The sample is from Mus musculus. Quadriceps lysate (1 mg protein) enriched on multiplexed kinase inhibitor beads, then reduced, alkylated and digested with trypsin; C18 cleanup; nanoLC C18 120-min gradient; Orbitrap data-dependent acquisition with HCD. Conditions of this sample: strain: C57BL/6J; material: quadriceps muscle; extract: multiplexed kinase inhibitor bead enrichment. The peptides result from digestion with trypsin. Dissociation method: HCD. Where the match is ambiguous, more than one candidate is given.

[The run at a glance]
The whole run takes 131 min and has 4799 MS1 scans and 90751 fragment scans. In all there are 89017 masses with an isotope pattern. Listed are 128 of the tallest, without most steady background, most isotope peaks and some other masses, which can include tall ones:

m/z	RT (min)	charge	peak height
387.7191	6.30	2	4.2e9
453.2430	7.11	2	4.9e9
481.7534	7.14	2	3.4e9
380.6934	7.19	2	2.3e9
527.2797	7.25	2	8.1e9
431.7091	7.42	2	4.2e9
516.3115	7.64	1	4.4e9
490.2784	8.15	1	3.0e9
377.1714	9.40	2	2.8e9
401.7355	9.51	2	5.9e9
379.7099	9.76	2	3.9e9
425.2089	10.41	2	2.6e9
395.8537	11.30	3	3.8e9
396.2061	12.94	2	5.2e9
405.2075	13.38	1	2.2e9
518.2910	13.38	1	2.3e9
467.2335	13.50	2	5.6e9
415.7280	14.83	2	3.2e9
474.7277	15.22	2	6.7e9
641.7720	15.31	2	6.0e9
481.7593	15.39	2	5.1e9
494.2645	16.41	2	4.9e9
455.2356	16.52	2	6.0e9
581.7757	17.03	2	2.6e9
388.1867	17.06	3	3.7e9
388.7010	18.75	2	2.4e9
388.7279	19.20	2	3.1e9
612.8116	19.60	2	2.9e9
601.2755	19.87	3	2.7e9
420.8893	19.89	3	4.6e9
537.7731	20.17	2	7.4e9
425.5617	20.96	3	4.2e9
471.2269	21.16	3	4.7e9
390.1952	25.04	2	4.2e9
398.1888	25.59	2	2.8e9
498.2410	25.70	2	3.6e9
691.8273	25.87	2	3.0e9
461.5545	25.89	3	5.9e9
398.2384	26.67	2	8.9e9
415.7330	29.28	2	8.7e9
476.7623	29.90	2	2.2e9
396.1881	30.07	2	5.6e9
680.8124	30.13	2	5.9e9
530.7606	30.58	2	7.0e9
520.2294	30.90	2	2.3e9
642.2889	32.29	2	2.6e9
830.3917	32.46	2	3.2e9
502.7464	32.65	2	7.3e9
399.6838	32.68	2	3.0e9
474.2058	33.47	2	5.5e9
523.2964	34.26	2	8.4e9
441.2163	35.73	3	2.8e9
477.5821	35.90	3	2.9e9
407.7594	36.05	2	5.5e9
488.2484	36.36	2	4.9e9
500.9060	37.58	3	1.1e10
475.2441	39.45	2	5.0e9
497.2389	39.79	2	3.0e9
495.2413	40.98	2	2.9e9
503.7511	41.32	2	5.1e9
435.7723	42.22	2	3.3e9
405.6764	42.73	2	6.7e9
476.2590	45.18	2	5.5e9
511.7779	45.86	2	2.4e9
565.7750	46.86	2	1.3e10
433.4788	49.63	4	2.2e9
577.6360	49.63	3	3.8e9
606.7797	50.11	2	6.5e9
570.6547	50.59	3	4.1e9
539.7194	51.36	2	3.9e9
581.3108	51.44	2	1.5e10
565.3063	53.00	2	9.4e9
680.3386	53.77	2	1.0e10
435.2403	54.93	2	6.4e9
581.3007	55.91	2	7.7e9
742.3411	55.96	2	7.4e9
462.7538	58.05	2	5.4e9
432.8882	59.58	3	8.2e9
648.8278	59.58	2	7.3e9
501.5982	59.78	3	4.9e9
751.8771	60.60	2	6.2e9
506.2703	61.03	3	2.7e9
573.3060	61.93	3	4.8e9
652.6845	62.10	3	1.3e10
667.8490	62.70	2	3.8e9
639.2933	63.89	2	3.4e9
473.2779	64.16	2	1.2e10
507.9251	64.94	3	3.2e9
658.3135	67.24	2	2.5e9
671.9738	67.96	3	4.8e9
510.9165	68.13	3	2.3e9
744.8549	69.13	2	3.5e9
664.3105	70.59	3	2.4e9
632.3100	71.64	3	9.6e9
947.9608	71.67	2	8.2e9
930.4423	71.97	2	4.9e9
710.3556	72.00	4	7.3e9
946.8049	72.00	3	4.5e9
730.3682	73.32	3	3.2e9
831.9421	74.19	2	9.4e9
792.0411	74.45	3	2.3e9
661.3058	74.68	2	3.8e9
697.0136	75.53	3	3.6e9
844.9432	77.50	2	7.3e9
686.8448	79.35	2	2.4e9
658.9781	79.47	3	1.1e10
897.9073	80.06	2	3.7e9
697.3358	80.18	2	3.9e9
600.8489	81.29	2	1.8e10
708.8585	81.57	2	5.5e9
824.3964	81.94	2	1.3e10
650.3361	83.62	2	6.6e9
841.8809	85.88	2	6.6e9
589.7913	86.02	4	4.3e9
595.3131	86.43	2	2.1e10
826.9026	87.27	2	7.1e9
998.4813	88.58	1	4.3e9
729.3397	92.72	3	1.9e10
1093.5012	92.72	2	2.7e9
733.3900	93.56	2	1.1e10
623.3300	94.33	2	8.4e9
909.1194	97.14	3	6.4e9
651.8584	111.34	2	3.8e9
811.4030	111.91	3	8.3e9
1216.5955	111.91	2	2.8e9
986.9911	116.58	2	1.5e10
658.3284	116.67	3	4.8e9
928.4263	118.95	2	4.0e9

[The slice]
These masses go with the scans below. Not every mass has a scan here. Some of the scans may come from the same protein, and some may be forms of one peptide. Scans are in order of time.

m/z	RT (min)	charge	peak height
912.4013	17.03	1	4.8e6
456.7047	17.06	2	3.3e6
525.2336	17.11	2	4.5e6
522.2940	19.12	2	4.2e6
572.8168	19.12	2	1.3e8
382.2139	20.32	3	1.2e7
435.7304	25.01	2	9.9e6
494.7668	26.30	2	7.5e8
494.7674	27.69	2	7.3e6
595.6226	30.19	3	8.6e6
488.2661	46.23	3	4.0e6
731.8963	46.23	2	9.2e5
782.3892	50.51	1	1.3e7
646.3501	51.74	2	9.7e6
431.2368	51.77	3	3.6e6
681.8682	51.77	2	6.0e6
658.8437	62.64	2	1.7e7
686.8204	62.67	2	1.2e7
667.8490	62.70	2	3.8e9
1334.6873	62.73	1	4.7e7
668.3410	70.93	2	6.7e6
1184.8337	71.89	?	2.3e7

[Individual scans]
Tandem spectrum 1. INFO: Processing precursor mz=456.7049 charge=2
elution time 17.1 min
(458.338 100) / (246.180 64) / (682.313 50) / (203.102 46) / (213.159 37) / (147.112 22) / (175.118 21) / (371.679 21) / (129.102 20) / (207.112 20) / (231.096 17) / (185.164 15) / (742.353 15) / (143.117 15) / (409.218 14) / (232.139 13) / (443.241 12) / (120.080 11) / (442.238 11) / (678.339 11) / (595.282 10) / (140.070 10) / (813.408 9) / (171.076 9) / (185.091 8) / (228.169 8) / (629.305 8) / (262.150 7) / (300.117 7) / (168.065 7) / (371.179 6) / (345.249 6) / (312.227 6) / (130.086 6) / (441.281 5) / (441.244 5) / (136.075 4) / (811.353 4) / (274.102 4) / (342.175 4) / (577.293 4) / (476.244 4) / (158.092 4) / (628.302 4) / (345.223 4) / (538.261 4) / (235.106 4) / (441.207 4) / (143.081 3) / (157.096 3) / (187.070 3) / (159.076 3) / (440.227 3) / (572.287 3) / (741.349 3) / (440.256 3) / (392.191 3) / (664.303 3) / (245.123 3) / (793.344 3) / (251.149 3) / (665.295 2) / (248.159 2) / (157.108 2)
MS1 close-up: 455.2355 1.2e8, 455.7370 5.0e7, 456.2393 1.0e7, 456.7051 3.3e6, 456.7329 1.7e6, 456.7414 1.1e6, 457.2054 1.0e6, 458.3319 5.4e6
Annotation:
120.080 Imm-F
157.108 y1-H2O
158.092 y1-NH3
175.118 y1
203.102 a2
231.096 b2
245.123 y2-NH3
262.150 y2
274.102 ESG internal
300.117 b3-H2O
392.191 y3-NH3
409.218 y3
538.261 y4
595.282 y5
664.303 y6-H2O
682.313 y6
793.344 y7-H2O
811.353 y7
Call: TESGEFSR
Chance of being right: 0.99
Other candidates: nothing close

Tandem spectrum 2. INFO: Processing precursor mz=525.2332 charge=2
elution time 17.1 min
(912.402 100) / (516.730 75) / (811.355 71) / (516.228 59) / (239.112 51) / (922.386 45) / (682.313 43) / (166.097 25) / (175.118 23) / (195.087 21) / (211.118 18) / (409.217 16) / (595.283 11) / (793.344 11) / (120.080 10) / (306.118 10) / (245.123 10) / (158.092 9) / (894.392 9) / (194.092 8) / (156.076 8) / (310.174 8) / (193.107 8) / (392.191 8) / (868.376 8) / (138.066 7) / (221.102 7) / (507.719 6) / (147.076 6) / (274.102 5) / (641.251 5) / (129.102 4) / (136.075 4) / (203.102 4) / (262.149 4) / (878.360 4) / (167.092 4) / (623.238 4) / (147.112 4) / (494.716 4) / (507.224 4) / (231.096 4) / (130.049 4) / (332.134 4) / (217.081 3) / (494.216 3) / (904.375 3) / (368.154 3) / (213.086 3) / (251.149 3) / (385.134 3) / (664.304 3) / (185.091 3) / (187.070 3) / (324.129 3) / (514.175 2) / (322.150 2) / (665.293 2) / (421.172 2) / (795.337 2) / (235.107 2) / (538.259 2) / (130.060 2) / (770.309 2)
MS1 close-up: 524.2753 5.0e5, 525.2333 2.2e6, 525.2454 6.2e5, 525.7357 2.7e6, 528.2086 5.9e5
Compared with scan 1, this peptide measures about 137.06 Da heavier. The peaks in common include scan 1's y1, y2, y3, y4, y5, y6 and y7. Moved by the same mass: that scan's b2 to 368.154 (b3 here).
Annotation:
120.080 Imm-F
158.092 y1-NH3
175.118 y1
187.070 GE internal
203.102 TE-CO internal
211.118 a2
213.086 TE-H2O internal
217.081 ES internal
221.102 b2-H2O
231.096 TE internal
235.107 FS internal
239.112 b2
245.123 y2-NH3
262.149 y2
274.102 ESG internal
368.154 b3
392.191 y3-NH3
409.217 y3
421.172 SGEF internal
516.228 parent-H2O++
516.730 parent-H2O++ M+1
538.259 y4
595.283 y5
623.238 b6-H2O
641.251 b6
664.304 y6-H2O
682.313 y6
770.309 b7-H2O
793.344 y7-H2O
811.355 y7
894.392 y8-H2O
912.402 y8
Call: HTESGEFSR
Chance of being right: 0.99
Other candidates: nothing close

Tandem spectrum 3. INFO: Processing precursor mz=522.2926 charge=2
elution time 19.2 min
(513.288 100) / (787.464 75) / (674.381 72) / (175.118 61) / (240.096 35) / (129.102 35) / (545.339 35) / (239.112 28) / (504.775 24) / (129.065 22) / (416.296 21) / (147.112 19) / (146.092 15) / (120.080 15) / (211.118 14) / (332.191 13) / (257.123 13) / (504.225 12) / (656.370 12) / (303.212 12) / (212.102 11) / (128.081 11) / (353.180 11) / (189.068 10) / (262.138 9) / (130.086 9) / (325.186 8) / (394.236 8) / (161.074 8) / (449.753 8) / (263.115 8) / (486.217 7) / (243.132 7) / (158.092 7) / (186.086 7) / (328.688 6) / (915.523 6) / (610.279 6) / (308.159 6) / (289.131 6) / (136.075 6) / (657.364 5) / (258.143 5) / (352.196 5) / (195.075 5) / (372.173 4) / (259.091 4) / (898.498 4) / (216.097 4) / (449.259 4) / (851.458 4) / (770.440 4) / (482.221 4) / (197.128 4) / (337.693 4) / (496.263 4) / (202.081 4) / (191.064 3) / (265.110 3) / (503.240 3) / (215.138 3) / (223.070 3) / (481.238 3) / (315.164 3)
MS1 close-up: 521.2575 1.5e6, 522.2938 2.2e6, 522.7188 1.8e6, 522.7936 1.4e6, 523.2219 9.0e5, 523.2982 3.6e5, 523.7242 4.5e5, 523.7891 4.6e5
Annotation:
158.092 y1-NH3
175.118 y1
215.138 IE-CO internal
239.112 b2-H2O
240.096 b2-NH3
243.132 IE internal
257.123 b2
259.091 EE internal
303.212 y2
328.688 y5-H2O++
337.693 y5++
352.196 b3-H2O
353.180 b3-NH3
372.173 IEE internal
394.236 y6++
416.296 y3
449.259 y7-H2O++
449.753 y7-NH3++
481.238 b4-H2O
482.221 b4-NH3
513.288 parent-H2O++
545.339 y4
610.279 b5-H2O
656.370 y5-H2O
674.381 y5
770.440 y6-NH3
787.464 y6
851.458 b7-H2O
898.498 y7-NH3
915.523 y7
Call: QQIEELKR
Chance of being right: 0.50
Other candidates: QQLEELKR [0.50]
Mass alone cannot separate the I and L versions.

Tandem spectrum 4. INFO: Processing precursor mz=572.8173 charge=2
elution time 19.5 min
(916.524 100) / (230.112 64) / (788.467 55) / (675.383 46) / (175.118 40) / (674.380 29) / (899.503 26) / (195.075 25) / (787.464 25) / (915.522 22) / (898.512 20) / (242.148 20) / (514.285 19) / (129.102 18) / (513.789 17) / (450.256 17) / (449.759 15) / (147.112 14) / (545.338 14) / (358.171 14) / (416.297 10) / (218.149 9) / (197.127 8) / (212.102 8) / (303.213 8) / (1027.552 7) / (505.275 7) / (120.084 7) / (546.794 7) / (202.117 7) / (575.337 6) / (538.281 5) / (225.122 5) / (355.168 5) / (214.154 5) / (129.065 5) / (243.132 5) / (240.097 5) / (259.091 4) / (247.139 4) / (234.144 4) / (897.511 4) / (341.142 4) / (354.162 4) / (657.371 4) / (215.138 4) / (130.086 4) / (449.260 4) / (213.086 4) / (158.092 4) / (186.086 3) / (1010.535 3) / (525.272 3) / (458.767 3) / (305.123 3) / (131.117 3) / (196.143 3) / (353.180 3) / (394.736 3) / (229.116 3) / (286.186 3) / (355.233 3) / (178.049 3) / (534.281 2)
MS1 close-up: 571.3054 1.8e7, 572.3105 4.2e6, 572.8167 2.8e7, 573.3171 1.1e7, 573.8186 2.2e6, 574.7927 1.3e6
Annotation:
158.092 y1-NH3
175.118 y1
202.117 a2
212.102 b2-H2O
213.086 b2-NH3
230.112 b2
286.186 y2-NH3
303.213 y2
341.142 b3-NH3
358.171 b3
416.297 y3
449.260 y7-H2O++
545.338 y4
674.380 y5
787.464 y6
897.511 y7-H2O
915.522 y7
Call: TQQIEELKR
Chance of being right: 0.50
Other candidates: TQQLEELKR [0.50]
Mass alone cannot separate the I and L versions.

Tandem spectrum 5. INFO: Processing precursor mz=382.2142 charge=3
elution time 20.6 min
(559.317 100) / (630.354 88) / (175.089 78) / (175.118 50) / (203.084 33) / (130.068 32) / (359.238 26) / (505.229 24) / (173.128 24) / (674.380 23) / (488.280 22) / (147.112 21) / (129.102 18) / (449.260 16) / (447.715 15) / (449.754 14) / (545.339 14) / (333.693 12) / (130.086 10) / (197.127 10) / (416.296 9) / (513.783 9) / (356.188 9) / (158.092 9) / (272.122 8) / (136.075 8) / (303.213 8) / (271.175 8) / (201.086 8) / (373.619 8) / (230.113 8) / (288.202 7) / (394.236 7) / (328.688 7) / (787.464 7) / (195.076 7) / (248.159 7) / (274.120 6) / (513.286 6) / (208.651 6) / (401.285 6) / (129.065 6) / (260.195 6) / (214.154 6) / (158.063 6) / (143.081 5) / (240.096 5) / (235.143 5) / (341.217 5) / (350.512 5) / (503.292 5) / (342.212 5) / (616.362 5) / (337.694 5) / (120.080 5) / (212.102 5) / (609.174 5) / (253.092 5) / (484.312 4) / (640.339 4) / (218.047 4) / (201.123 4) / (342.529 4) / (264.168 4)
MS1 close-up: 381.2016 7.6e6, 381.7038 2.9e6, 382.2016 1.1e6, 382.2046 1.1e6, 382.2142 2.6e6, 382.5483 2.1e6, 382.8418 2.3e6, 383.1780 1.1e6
Annotation:
158.092 y1-NH3
175.118 y1
208.651 y3++
212.102 b2-H2O
230.113 b2
264.168 y4-H2O++
303.213 y2
328.688 y5-H2O++
337.694 y5++
394.236 y6++
416.296 y3
449.260 y7-H2O++
449.754 y7-NH3++
513.286 y8-H2O++
513.783 y8-NH3++
545.339 y4
674.380 y5
787.464 y6
Call: TQQIEELKR
Chance of being right: 0.50
Other candidates: TQQLEELKR [0.50]
Mass alone cannot separate the I and L versions.

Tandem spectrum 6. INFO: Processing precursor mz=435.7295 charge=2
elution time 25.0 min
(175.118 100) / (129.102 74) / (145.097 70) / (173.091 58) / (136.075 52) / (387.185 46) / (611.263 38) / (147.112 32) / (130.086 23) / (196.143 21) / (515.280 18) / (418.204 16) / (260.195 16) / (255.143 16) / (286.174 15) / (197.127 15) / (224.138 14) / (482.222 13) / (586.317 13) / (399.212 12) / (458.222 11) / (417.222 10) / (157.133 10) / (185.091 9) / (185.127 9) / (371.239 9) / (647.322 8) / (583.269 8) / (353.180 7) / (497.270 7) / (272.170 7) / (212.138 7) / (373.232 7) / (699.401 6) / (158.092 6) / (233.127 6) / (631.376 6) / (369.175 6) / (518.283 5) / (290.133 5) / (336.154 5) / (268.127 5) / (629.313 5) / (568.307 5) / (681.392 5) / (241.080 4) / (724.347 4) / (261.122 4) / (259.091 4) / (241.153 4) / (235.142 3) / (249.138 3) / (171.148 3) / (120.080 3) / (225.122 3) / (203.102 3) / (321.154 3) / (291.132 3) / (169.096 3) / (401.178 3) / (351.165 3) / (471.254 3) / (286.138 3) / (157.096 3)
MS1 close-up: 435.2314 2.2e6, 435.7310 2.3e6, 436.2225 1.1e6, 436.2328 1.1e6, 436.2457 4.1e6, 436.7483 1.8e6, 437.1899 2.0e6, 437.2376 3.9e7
Annotation:
129.102 y1-H2O
130.086 y1-NH3
147.112 y1
260.195 y2
336.154 b3-NH3
353.180 b3
482.222 b4
518.283 y4
583.269 a5
611.263 b5
724.347 b6
Call: QQ[Ammonia-loss]IEELK
Chance of being right: 0.15
Other candidates: QQ[Ammonia-loss]LEELK [0.15]; Q[Ammonia-loss]QIEELK [0.15]; QIQ[Ammonia-loss]EELK [0.10]

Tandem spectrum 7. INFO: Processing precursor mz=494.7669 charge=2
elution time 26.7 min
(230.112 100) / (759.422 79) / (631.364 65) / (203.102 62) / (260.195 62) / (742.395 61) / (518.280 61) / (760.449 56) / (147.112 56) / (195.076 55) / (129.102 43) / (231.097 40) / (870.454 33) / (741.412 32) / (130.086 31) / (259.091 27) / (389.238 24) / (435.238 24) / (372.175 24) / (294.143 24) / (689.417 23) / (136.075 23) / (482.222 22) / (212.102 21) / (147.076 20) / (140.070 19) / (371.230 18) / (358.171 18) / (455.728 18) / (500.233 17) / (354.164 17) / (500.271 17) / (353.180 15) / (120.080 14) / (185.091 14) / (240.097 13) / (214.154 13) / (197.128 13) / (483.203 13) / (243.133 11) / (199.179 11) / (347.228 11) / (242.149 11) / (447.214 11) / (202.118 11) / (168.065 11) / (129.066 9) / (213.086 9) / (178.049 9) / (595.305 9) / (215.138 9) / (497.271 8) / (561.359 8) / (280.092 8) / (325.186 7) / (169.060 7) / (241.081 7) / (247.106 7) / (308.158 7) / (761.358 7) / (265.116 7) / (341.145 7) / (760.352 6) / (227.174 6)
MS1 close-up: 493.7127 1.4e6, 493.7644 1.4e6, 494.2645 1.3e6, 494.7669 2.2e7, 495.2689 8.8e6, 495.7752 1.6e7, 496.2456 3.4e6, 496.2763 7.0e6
Annotation:
129.102 y1-H2O
130.086 y1-NH3
147.112 y1
202.118 a2
212.102 b2-H2O
213.086 b2-NH3
214.154 QI-CO internal
215.138 IE-CO internal
230.112 b2
231.097 EE-CO internal
241.081 EE-H2O internal
242.149 QI internal
243.133 IE internal
259.091 EE internal
260.195 y2
341.145 b3-NH3
354.164 IEE-H2O internal
358.171 b3
371.230 y3-H2O
372.175 IEE internal
389.238 y3
435.238 y7-H2O++
500.233 QIEE internal
500.271 y4-H2O
518.280 y4
631.364 y5
741.412 y6-H2O
742.395 y6-NH3
759.422 y6
870.454 y7-NH3
Call: TQQIEELK
Chance of being right: 0.50
Other candidates: TQQLEELK [0.50]
Mass alone cannot separate the I and L versions.

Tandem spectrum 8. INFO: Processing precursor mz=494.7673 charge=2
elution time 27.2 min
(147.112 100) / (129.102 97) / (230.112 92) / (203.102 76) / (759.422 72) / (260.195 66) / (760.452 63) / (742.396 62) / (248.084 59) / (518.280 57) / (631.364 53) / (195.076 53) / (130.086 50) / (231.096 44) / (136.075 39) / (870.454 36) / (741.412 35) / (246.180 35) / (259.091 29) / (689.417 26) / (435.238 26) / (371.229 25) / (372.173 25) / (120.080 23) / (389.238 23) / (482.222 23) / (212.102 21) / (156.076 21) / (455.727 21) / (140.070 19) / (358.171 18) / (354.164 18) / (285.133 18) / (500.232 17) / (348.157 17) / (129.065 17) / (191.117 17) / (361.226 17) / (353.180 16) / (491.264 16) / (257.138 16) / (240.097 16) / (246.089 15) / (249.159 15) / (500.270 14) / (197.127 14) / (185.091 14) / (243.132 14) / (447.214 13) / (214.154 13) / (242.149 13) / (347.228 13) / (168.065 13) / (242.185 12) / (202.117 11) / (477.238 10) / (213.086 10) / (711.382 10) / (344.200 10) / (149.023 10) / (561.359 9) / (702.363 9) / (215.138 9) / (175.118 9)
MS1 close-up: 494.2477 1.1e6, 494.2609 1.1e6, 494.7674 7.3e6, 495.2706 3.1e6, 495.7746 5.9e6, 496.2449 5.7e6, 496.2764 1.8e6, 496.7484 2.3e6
Annotation:
129.102 y1-H2O
130.086 y1-NH3
147.112 y1
202.117 a2
212.102 b2-H2O
213.086 b2-NH3
214.154 QI-CO internal
215.138 IE-CO internal
230.112 b2
231.096 EE-CO internal
242.149 QI internal
242.185 y2-H2O
243.132 IE internal
259.091 EE internal
260.195 y2
354.164 IEE-H2O internal
358.171 b3
371.229 y3-H2O
372.173 IEE internal
389.238 y3
435.238 y7-H2O++
500.232 QIEE internal
500.270 y4-H2O
518.280 y4
631.364 y5
741.412 y6-H2O
742.396 y6-NH3
759.422 y6
870.454 y7-NH3
Call: TQQIEELK
Chance of being right: 0.50
Other candidates: TQQLEELK [0.50]
Mass alone cannot separate the I and L versions.

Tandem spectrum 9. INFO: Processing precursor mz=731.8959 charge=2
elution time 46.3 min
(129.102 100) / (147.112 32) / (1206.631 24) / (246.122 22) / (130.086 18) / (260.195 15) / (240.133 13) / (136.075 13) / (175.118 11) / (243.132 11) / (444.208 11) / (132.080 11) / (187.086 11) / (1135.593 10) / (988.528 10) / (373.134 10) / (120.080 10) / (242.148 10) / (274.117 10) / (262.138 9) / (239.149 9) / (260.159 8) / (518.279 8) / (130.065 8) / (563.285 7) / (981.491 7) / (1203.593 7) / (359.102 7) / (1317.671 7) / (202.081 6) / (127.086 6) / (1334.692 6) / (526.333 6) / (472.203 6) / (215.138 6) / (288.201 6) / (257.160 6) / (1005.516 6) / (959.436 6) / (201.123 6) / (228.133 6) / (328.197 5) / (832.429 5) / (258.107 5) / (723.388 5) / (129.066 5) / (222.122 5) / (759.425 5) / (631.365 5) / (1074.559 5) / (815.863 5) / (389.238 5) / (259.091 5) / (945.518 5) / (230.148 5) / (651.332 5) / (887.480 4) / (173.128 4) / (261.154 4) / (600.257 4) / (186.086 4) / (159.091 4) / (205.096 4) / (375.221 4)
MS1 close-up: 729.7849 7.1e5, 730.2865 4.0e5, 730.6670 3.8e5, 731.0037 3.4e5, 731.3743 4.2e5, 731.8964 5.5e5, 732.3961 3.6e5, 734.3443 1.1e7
Annotation:
120.080 Imm-F
129.102 y1-H2O
130.086 y1-NH3
147.112 y1
239.149 b2-H2O
240.133 b2-NH3
257.160 b2
260.195 y2
328.197 b3
389.238 y3
518.279 y4
631.365 y5
723.388 parent-NH3++
759.425 y6
832.429 b7
887.480 y7
945.518 b8
988.528 y8
1074.559 b9
1135.593 y9
1203.593 b10
1206.631 y10
1317.671 y11-NH3
1334.692 y11
Call: KQAFTQQIEELK
Chance of being right: 0.99
Other candidates: nothing close

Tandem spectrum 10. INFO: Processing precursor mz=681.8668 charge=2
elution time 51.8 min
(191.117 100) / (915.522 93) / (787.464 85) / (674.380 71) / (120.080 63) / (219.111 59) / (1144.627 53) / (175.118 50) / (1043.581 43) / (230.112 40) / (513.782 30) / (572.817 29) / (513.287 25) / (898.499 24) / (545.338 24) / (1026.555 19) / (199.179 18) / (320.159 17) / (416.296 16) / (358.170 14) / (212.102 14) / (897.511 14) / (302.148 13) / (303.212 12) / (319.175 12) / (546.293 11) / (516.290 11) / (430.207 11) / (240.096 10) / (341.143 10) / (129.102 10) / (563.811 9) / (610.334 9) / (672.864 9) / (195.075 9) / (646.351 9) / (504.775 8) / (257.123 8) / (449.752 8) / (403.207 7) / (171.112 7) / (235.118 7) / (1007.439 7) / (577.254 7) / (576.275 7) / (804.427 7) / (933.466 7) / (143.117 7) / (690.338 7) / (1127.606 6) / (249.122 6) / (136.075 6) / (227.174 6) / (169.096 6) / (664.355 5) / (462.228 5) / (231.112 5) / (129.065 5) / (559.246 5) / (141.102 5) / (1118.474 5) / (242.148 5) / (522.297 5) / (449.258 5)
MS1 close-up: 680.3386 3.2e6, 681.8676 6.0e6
Annotation:
120.080 Imm-F
175.118 y1
191.117 a2
212.102 TQ-H2O internal
219.111 b2
230.112 TQ internal
231.112 FT-H2O internal
242.148 QI internal
249.122 FT internal
257.123 QQ internal
302.148 b3-H2O
303.212 y2
320.159 b3
358.170 TQQ internal
416.296 y3
430.207 b4-H2O
449.258 y7-H2O++
449.752 y7-NH3++
513.287 y8-H2O++
513.782 y8-NH3++
522.297 y8++
545.338 y4
559.246 b5-NH3
563.811 y9-H2O++
572.817 y9++
576.275 b5
646.351 y10++
672.864 parent-H2O++
674.380 y5
787.464 y6
897.511 y7-H2O
898.499 y7-NH3
915.522 y7
1026.555 y8-NH3
1043.581 y8
1127.606 y9-NH3
1144.627 y9
Call: AFTQQIEELKR
Chance of being right: 0.99
Other candidates: nothing close

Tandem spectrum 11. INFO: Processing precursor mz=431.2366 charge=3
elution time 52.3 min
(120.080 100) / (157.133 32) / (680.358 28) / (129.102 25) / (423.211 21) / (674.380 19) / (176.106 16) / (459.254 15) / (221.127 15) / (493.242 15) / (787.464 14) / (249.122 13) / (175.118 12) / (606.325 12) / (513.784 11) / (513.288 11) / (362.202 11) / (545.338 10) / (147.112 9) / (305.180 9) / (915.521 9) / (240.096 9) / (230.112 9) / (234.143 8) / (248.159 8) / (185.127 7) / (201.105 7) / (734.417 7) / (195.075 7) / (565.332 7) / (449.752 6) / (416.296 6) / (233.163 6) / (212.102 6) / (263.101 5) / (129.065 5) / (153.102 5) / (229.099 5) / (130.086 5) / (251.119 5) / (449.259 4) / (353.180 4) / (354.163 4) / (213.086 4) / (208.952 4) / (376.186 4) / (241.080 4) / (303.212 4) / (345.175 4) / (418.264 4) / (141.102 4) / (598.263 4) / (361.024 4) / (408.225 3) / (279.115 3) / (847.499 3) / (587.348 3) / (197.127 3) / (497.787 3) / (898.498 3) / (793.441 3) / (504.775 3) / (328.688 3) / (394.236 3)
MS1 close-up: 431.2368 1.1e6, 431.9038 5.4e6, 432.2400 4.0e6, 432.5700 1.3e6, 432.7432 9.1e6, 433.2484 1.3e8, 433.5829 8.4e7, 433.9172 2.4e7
Relative to scan 10, this peptide measures about 71.03 Da lighter. The two peak together, so the shorter may have broken off the longer in the ion source. Shared peaks include that scan's y1, y2, y3, y4, y5, y6 and y7. Moved by the same mass: scan 10's b3 to 249.122 (b2 here).
Annotation:
120.080 Imm-F
175.118 y1
221.127 a2
249.122 b2
303.212 y2
328.688 y5-H2O++
394.236 y6++
416.296 y3
449.259 y7-H2O++
449.752 y7-NH3++
513.288 y8-H2O++
513.784 y8-NH3++
545.338 y4
674.380 y5
787.464 y6
898.498 y7-NH3
915.521 y7
Call: FTQQIEELKR
Chance of being right: 0.99
Other candidates: nothing close

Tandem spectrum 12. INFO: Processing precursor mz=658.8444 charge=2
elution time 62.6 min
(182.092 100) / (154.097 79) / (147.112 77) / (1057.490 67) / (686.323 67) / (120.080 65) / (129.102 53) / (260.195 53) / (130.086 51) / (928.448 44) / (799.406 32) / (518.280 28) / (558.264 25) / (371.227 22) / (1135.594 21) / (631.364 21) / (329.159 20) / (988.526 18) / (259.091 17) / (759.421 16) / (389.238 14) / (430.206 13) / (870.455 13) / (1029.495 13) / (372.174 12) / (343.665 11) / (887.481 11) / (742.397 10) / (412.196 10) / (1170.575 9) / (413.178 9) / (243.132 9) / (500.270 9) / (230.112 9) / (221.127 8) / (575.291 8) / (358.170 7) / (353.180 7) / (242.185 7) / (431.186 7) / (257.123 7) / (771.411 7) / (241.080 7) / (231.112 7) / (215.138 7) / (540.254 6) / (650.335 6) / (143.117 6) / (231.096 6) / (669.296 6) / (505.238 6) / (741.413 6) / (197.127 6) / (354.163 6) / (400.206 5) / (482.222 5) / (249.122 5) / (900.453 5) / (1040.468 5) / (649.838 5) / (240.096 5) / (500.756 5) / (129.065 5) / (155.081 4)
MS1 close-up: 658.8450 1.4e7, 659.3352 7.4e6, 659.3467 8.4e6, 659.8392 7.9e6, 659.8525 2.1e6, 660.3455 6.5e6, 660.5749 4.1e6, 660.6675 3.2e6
Annotation: none made
Call: unknown

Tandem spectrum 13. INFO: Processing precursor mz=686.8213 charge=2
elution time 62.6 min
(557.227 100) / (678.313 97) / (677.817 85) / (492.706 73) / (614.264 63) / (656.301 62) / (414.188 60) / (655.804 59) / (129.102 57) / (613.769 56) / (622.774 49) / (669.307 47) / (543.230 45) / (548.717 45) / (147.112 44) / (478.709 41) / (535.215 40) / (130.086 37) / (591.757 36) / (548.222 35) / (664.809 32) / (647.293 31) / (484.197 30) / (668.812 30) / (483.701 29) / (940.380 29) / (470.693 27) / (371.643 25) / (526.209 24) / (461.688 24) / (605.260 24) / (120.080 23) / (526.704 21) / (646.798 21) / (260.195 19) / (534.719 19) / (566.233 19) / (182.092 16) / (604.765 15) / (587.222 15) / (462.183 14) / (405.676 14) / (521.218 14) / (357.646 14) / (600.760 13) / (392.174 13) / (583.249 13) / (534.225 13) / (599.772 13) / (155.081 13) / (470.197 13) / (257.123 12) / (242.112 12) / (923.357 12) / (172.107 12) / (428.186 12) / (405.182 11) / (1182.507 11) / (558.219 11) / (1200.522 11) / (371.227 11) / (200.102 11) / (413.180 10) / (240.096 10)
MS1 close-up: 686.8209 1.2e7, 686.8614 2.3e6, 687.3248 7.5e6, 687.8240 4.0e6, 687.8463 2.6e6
Annotation:
120.080 Imm-F
129.102 y1-H2O
130.086 y1-NH3
147.112 y1
172.107 a2
182.092 b2-H2O
200.102 b2
260.195 y2
371.227 y3-H2O
669.307 y5
677.817 parent-H2O++
678.313 parent-NH3++
Call: QAFTQQIEELK with a calcium ion in place of two protons (+37.947 Da); the site is not settled
Chance of being right: 0.40
Other candidates: nothing close

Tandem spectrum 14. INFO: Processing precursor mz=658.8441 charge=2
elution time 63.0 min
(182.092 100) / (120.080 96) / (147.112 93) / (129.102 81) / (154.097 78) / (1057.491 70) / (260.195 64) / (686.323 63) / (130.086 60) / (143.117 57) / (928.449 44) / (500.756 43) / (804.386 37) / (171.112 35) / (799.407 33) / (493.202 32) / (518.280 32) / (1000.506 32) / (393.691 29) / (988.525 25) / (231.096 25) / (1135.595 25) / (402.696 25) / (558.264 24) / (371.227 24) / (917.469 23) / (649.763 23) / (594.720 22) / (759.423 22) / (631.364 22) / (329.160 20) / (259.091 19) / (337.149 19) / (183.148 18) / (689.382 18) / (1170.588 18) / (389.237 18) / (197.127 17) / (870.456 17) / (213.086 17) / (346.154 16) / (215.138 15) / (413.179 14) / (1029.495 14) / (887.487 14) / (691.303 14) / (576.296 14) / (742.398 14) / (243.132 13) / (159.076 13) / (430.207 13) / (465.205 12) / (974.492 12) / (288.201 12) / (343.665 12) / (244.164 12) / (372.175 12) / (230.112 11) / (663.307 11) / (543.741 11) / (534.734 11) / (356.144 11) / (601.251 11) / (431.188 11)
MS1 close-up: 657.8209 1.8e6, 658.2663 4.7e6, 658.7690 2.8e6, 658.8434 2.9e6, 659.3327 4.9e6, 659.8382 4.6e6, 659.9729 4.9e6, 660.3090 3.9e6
Annotation: none made
Call: not identified

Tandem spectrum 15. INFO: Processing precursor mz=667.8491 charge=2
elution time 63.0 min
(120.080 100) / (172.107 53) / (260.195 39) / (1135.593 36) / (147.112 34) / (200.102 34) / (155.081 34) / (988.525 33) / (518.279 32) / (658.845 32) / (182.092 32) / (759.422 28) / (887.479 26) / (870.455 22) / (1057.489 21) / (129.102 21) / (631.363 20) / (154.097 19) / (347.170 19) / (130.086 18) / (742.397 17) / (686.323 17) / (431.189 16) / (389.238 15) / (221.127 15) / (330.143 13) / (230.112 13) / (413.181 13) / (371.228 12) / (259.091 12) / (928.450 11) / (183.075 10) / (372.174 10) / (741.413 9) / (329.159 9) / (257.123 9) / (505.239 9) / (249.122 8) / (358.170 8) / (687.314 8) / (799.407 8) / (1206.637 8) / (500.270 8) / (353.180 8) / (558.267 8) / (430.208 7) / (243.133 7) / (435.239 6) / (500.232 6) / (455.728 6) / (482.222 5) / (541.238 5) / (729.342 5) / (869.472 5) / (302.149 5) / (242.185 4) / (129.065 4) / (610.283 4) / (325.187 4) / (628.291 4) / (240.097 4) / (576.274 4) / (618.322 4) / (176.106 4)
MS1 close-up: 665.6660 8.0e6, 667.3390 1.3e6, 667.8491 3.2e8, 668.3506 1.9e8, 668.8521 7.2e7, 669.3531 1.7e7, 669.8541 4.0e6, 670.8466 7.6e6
Relative to scan 9, this peptide measures about 128.09 Da lighter. The peaks in common include that scan's y3, y4, y5, y6, y7, y8, y9 and y10. Shifted by that mass: that scan's b3 to 200.102 (b2 here).
Annotation:
120.080 Imm-F
129.102 y1-H2O
130.086 y1-NH3
147.112 y1
172.107 a2
182.092 b2-H2O
183.075 b2-NH3
200.102 b2
221.127 FT-CO internal
230.112 TQ internal
242.185 y2-H2O
243.133 IE internal
249.122 FT internal
257.123 QQ internal
259.091 EE internal
260.195 y2
329.159 b3-H2O
330.143 b3-NH3
347.170 b3
358.170 TQQ internal
371.228 y3-H2O
372.174 IEE internal
389.238 y3
430.208 b4-H2O
431.189 b4-NH3
435.239 y7-H2O++
500.232 QIEE internal
500.270 y4-H2O
505.239 FTQQ internal
518.279 y4
558.267 b5-H2O
576.274 b5
631.363 y5
658.845 parent-H2O++
686.323 b6-H2O
741.413 y6-H2O
742.397 y6-NH3
759.422 y6
799.407 b7-H2O
869.472 y7-H2O
870.455 y7-NH3
887.479 y7
928.450 b8-H2O
988.525 y8
1057.489 b9-H2O
1135.593 y9
1206.637 y10
Call: QAFTQQIEELK
Chance of being right: 0.99
Other candidates: nothing close

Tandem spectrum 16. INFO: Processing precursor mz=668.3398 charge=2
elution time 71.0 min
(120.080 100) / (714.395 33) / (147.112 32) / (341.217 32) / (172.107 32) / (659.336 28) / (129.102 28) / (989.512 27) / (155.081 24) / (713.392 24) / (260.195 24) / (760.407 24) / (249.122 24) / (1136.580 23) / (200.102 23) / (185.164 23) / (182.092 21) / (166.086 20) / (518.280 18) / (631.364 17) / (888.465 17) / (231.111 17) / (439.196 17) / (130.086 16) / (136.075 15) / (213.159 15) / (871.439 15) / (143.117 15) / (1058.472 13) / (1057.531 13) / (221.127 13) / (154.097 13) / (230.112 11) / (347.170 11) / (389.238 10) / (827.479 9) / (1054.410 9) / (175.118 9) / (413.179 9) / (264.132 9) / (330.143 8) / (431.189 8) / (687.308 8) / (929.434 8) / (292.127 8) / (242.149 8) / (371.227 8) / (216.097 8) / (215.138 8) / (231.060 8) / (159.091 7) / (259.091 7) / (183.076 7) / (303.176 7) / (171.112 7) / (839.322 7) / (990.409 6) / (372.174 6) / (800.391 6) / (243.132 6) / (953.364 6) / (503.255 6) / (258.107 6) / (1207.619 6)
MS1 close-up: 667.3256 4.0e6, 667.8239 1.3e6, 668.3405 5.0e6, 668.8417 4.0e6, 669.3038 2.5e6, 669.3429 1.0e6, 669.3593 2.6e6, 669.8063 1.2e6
Compared with scan 15, this peptide measures about 0.98 Da heavier. The peaks in common include that scan's b2, b3, y1, y2, y3, y4 and y5. Moved by the same mass: that scan's y6 to 760.407, y7 to 888.465, y8 to 989.512, y9 to 1136.580, y10 to 1207.619.
Annotation:
120.080 Imm-F
129.102 y1-H2O
130.086 y1-NH3
147.112 y1
172.107 a2
182.092 b2-H2O
183.076 b2-NH3
200.102 b2
215.138 Q[Deamidated]I-CO internal
221.127 FT-CO internal
230.112 TQ internal
231.111 FT-H2O internal
243.132 Q[Deamidated]I internal
249.122 FT internal
258.107 QQ[Deamidated] internal
259.091 EE internal
260.195 y2
330.143 b3-NH3
347.170 b3
371.227 y3-H2O
372.174 Q[Deamidated]IE internal
389.238 y3
431.189 b4-NH3
518.280 y4
631.364 y5
659.336 parent-H2O++
687.308 b6-H2O
760.407 y6
800.391 b7-H2O
871.439 y7-NH3
888.465 y7
929.434 b8-H2O
989.512 y8
1058.472 b9-H2O
1136.580 y9
1207.619 y10
Call: QAFTQQ[Deamidated]IEELK
Chance of being right: 0.98
Other candidates: nothing close

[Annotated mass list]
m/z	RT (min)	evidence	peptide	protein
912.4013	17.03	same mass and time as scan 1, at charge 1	TESGEFSR	Myh4 (or a close relative)
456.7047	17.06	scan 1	TESGEFSR	Myh4 (or a close relative)
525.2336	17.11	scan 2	HTESGEFSR	Myh4
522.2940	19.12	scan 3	QQIEELKR (I or L uncertain)	Myh4 (or a close relative)
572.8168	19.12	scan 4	TQQIEELKR (I or L uncertain)	Myh4 (or a close relative)
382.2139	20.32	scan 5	TQQIEELKR (I or L uncertain)	Myh4 (or a close relative)
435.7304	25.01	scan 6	QQ[Ammonia-loss]IEELK (only a guess)	Myh4 (or a close relative), if the peptide is right
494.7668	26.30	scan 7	TQQIEELK (I or L uncertain)	Myh4 (or a close relative)
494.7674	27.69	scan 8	TQQIEELK (I or L uncertain)	Myh4 (or a close relative)
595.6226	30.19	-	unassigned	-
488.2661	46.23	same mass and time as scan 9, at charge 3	KQAFTQQIEELK	Myh4 (or a close relative)
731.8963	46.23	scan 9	KQAFTQQIEELK	Myh4 (or a close relative)
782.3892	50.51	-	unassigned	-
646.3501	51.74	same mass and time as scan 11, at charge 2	FTQQIEELKR	Myh4 (or a close relative)
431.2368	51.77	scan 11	FTQQIEELKR	Myh4 (or a close relative)
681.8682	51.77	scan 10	AFTQQIEELKR	Myh4 (or a close relative)
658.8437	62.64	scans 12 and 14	unassigned	-
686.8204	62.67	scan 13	QAFTQQIEELK, carrying a calcium ion in place of two protons (+37.947 Da) at an undetermined site (only a guess)	Myh4 (or a close relative), if the peptide is right
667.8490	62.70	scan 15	QAFTQQIEELK	Myh4 (or a close relative)
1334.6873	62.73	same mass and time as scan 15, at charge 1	QAFTQQIEELK	Myh4 (or a close relative)
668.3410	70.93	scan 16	QAFTQQ[Deamidated]IEELK	Myh4 (or a close relative)
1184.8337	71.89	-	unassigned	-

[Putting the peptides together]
- Scans 1, 2, 3, 4, 5, 7, 8, 9, 10, 11, 15 and 16: 9 peptides of Myosin-4 (Myh4, Q5SX39). These scans cover residues 1285-1293 and 1309-1321 of its 1939 residues. 8 of the peptides could also come from a close relative. Scans 6 and 13 may belong here too.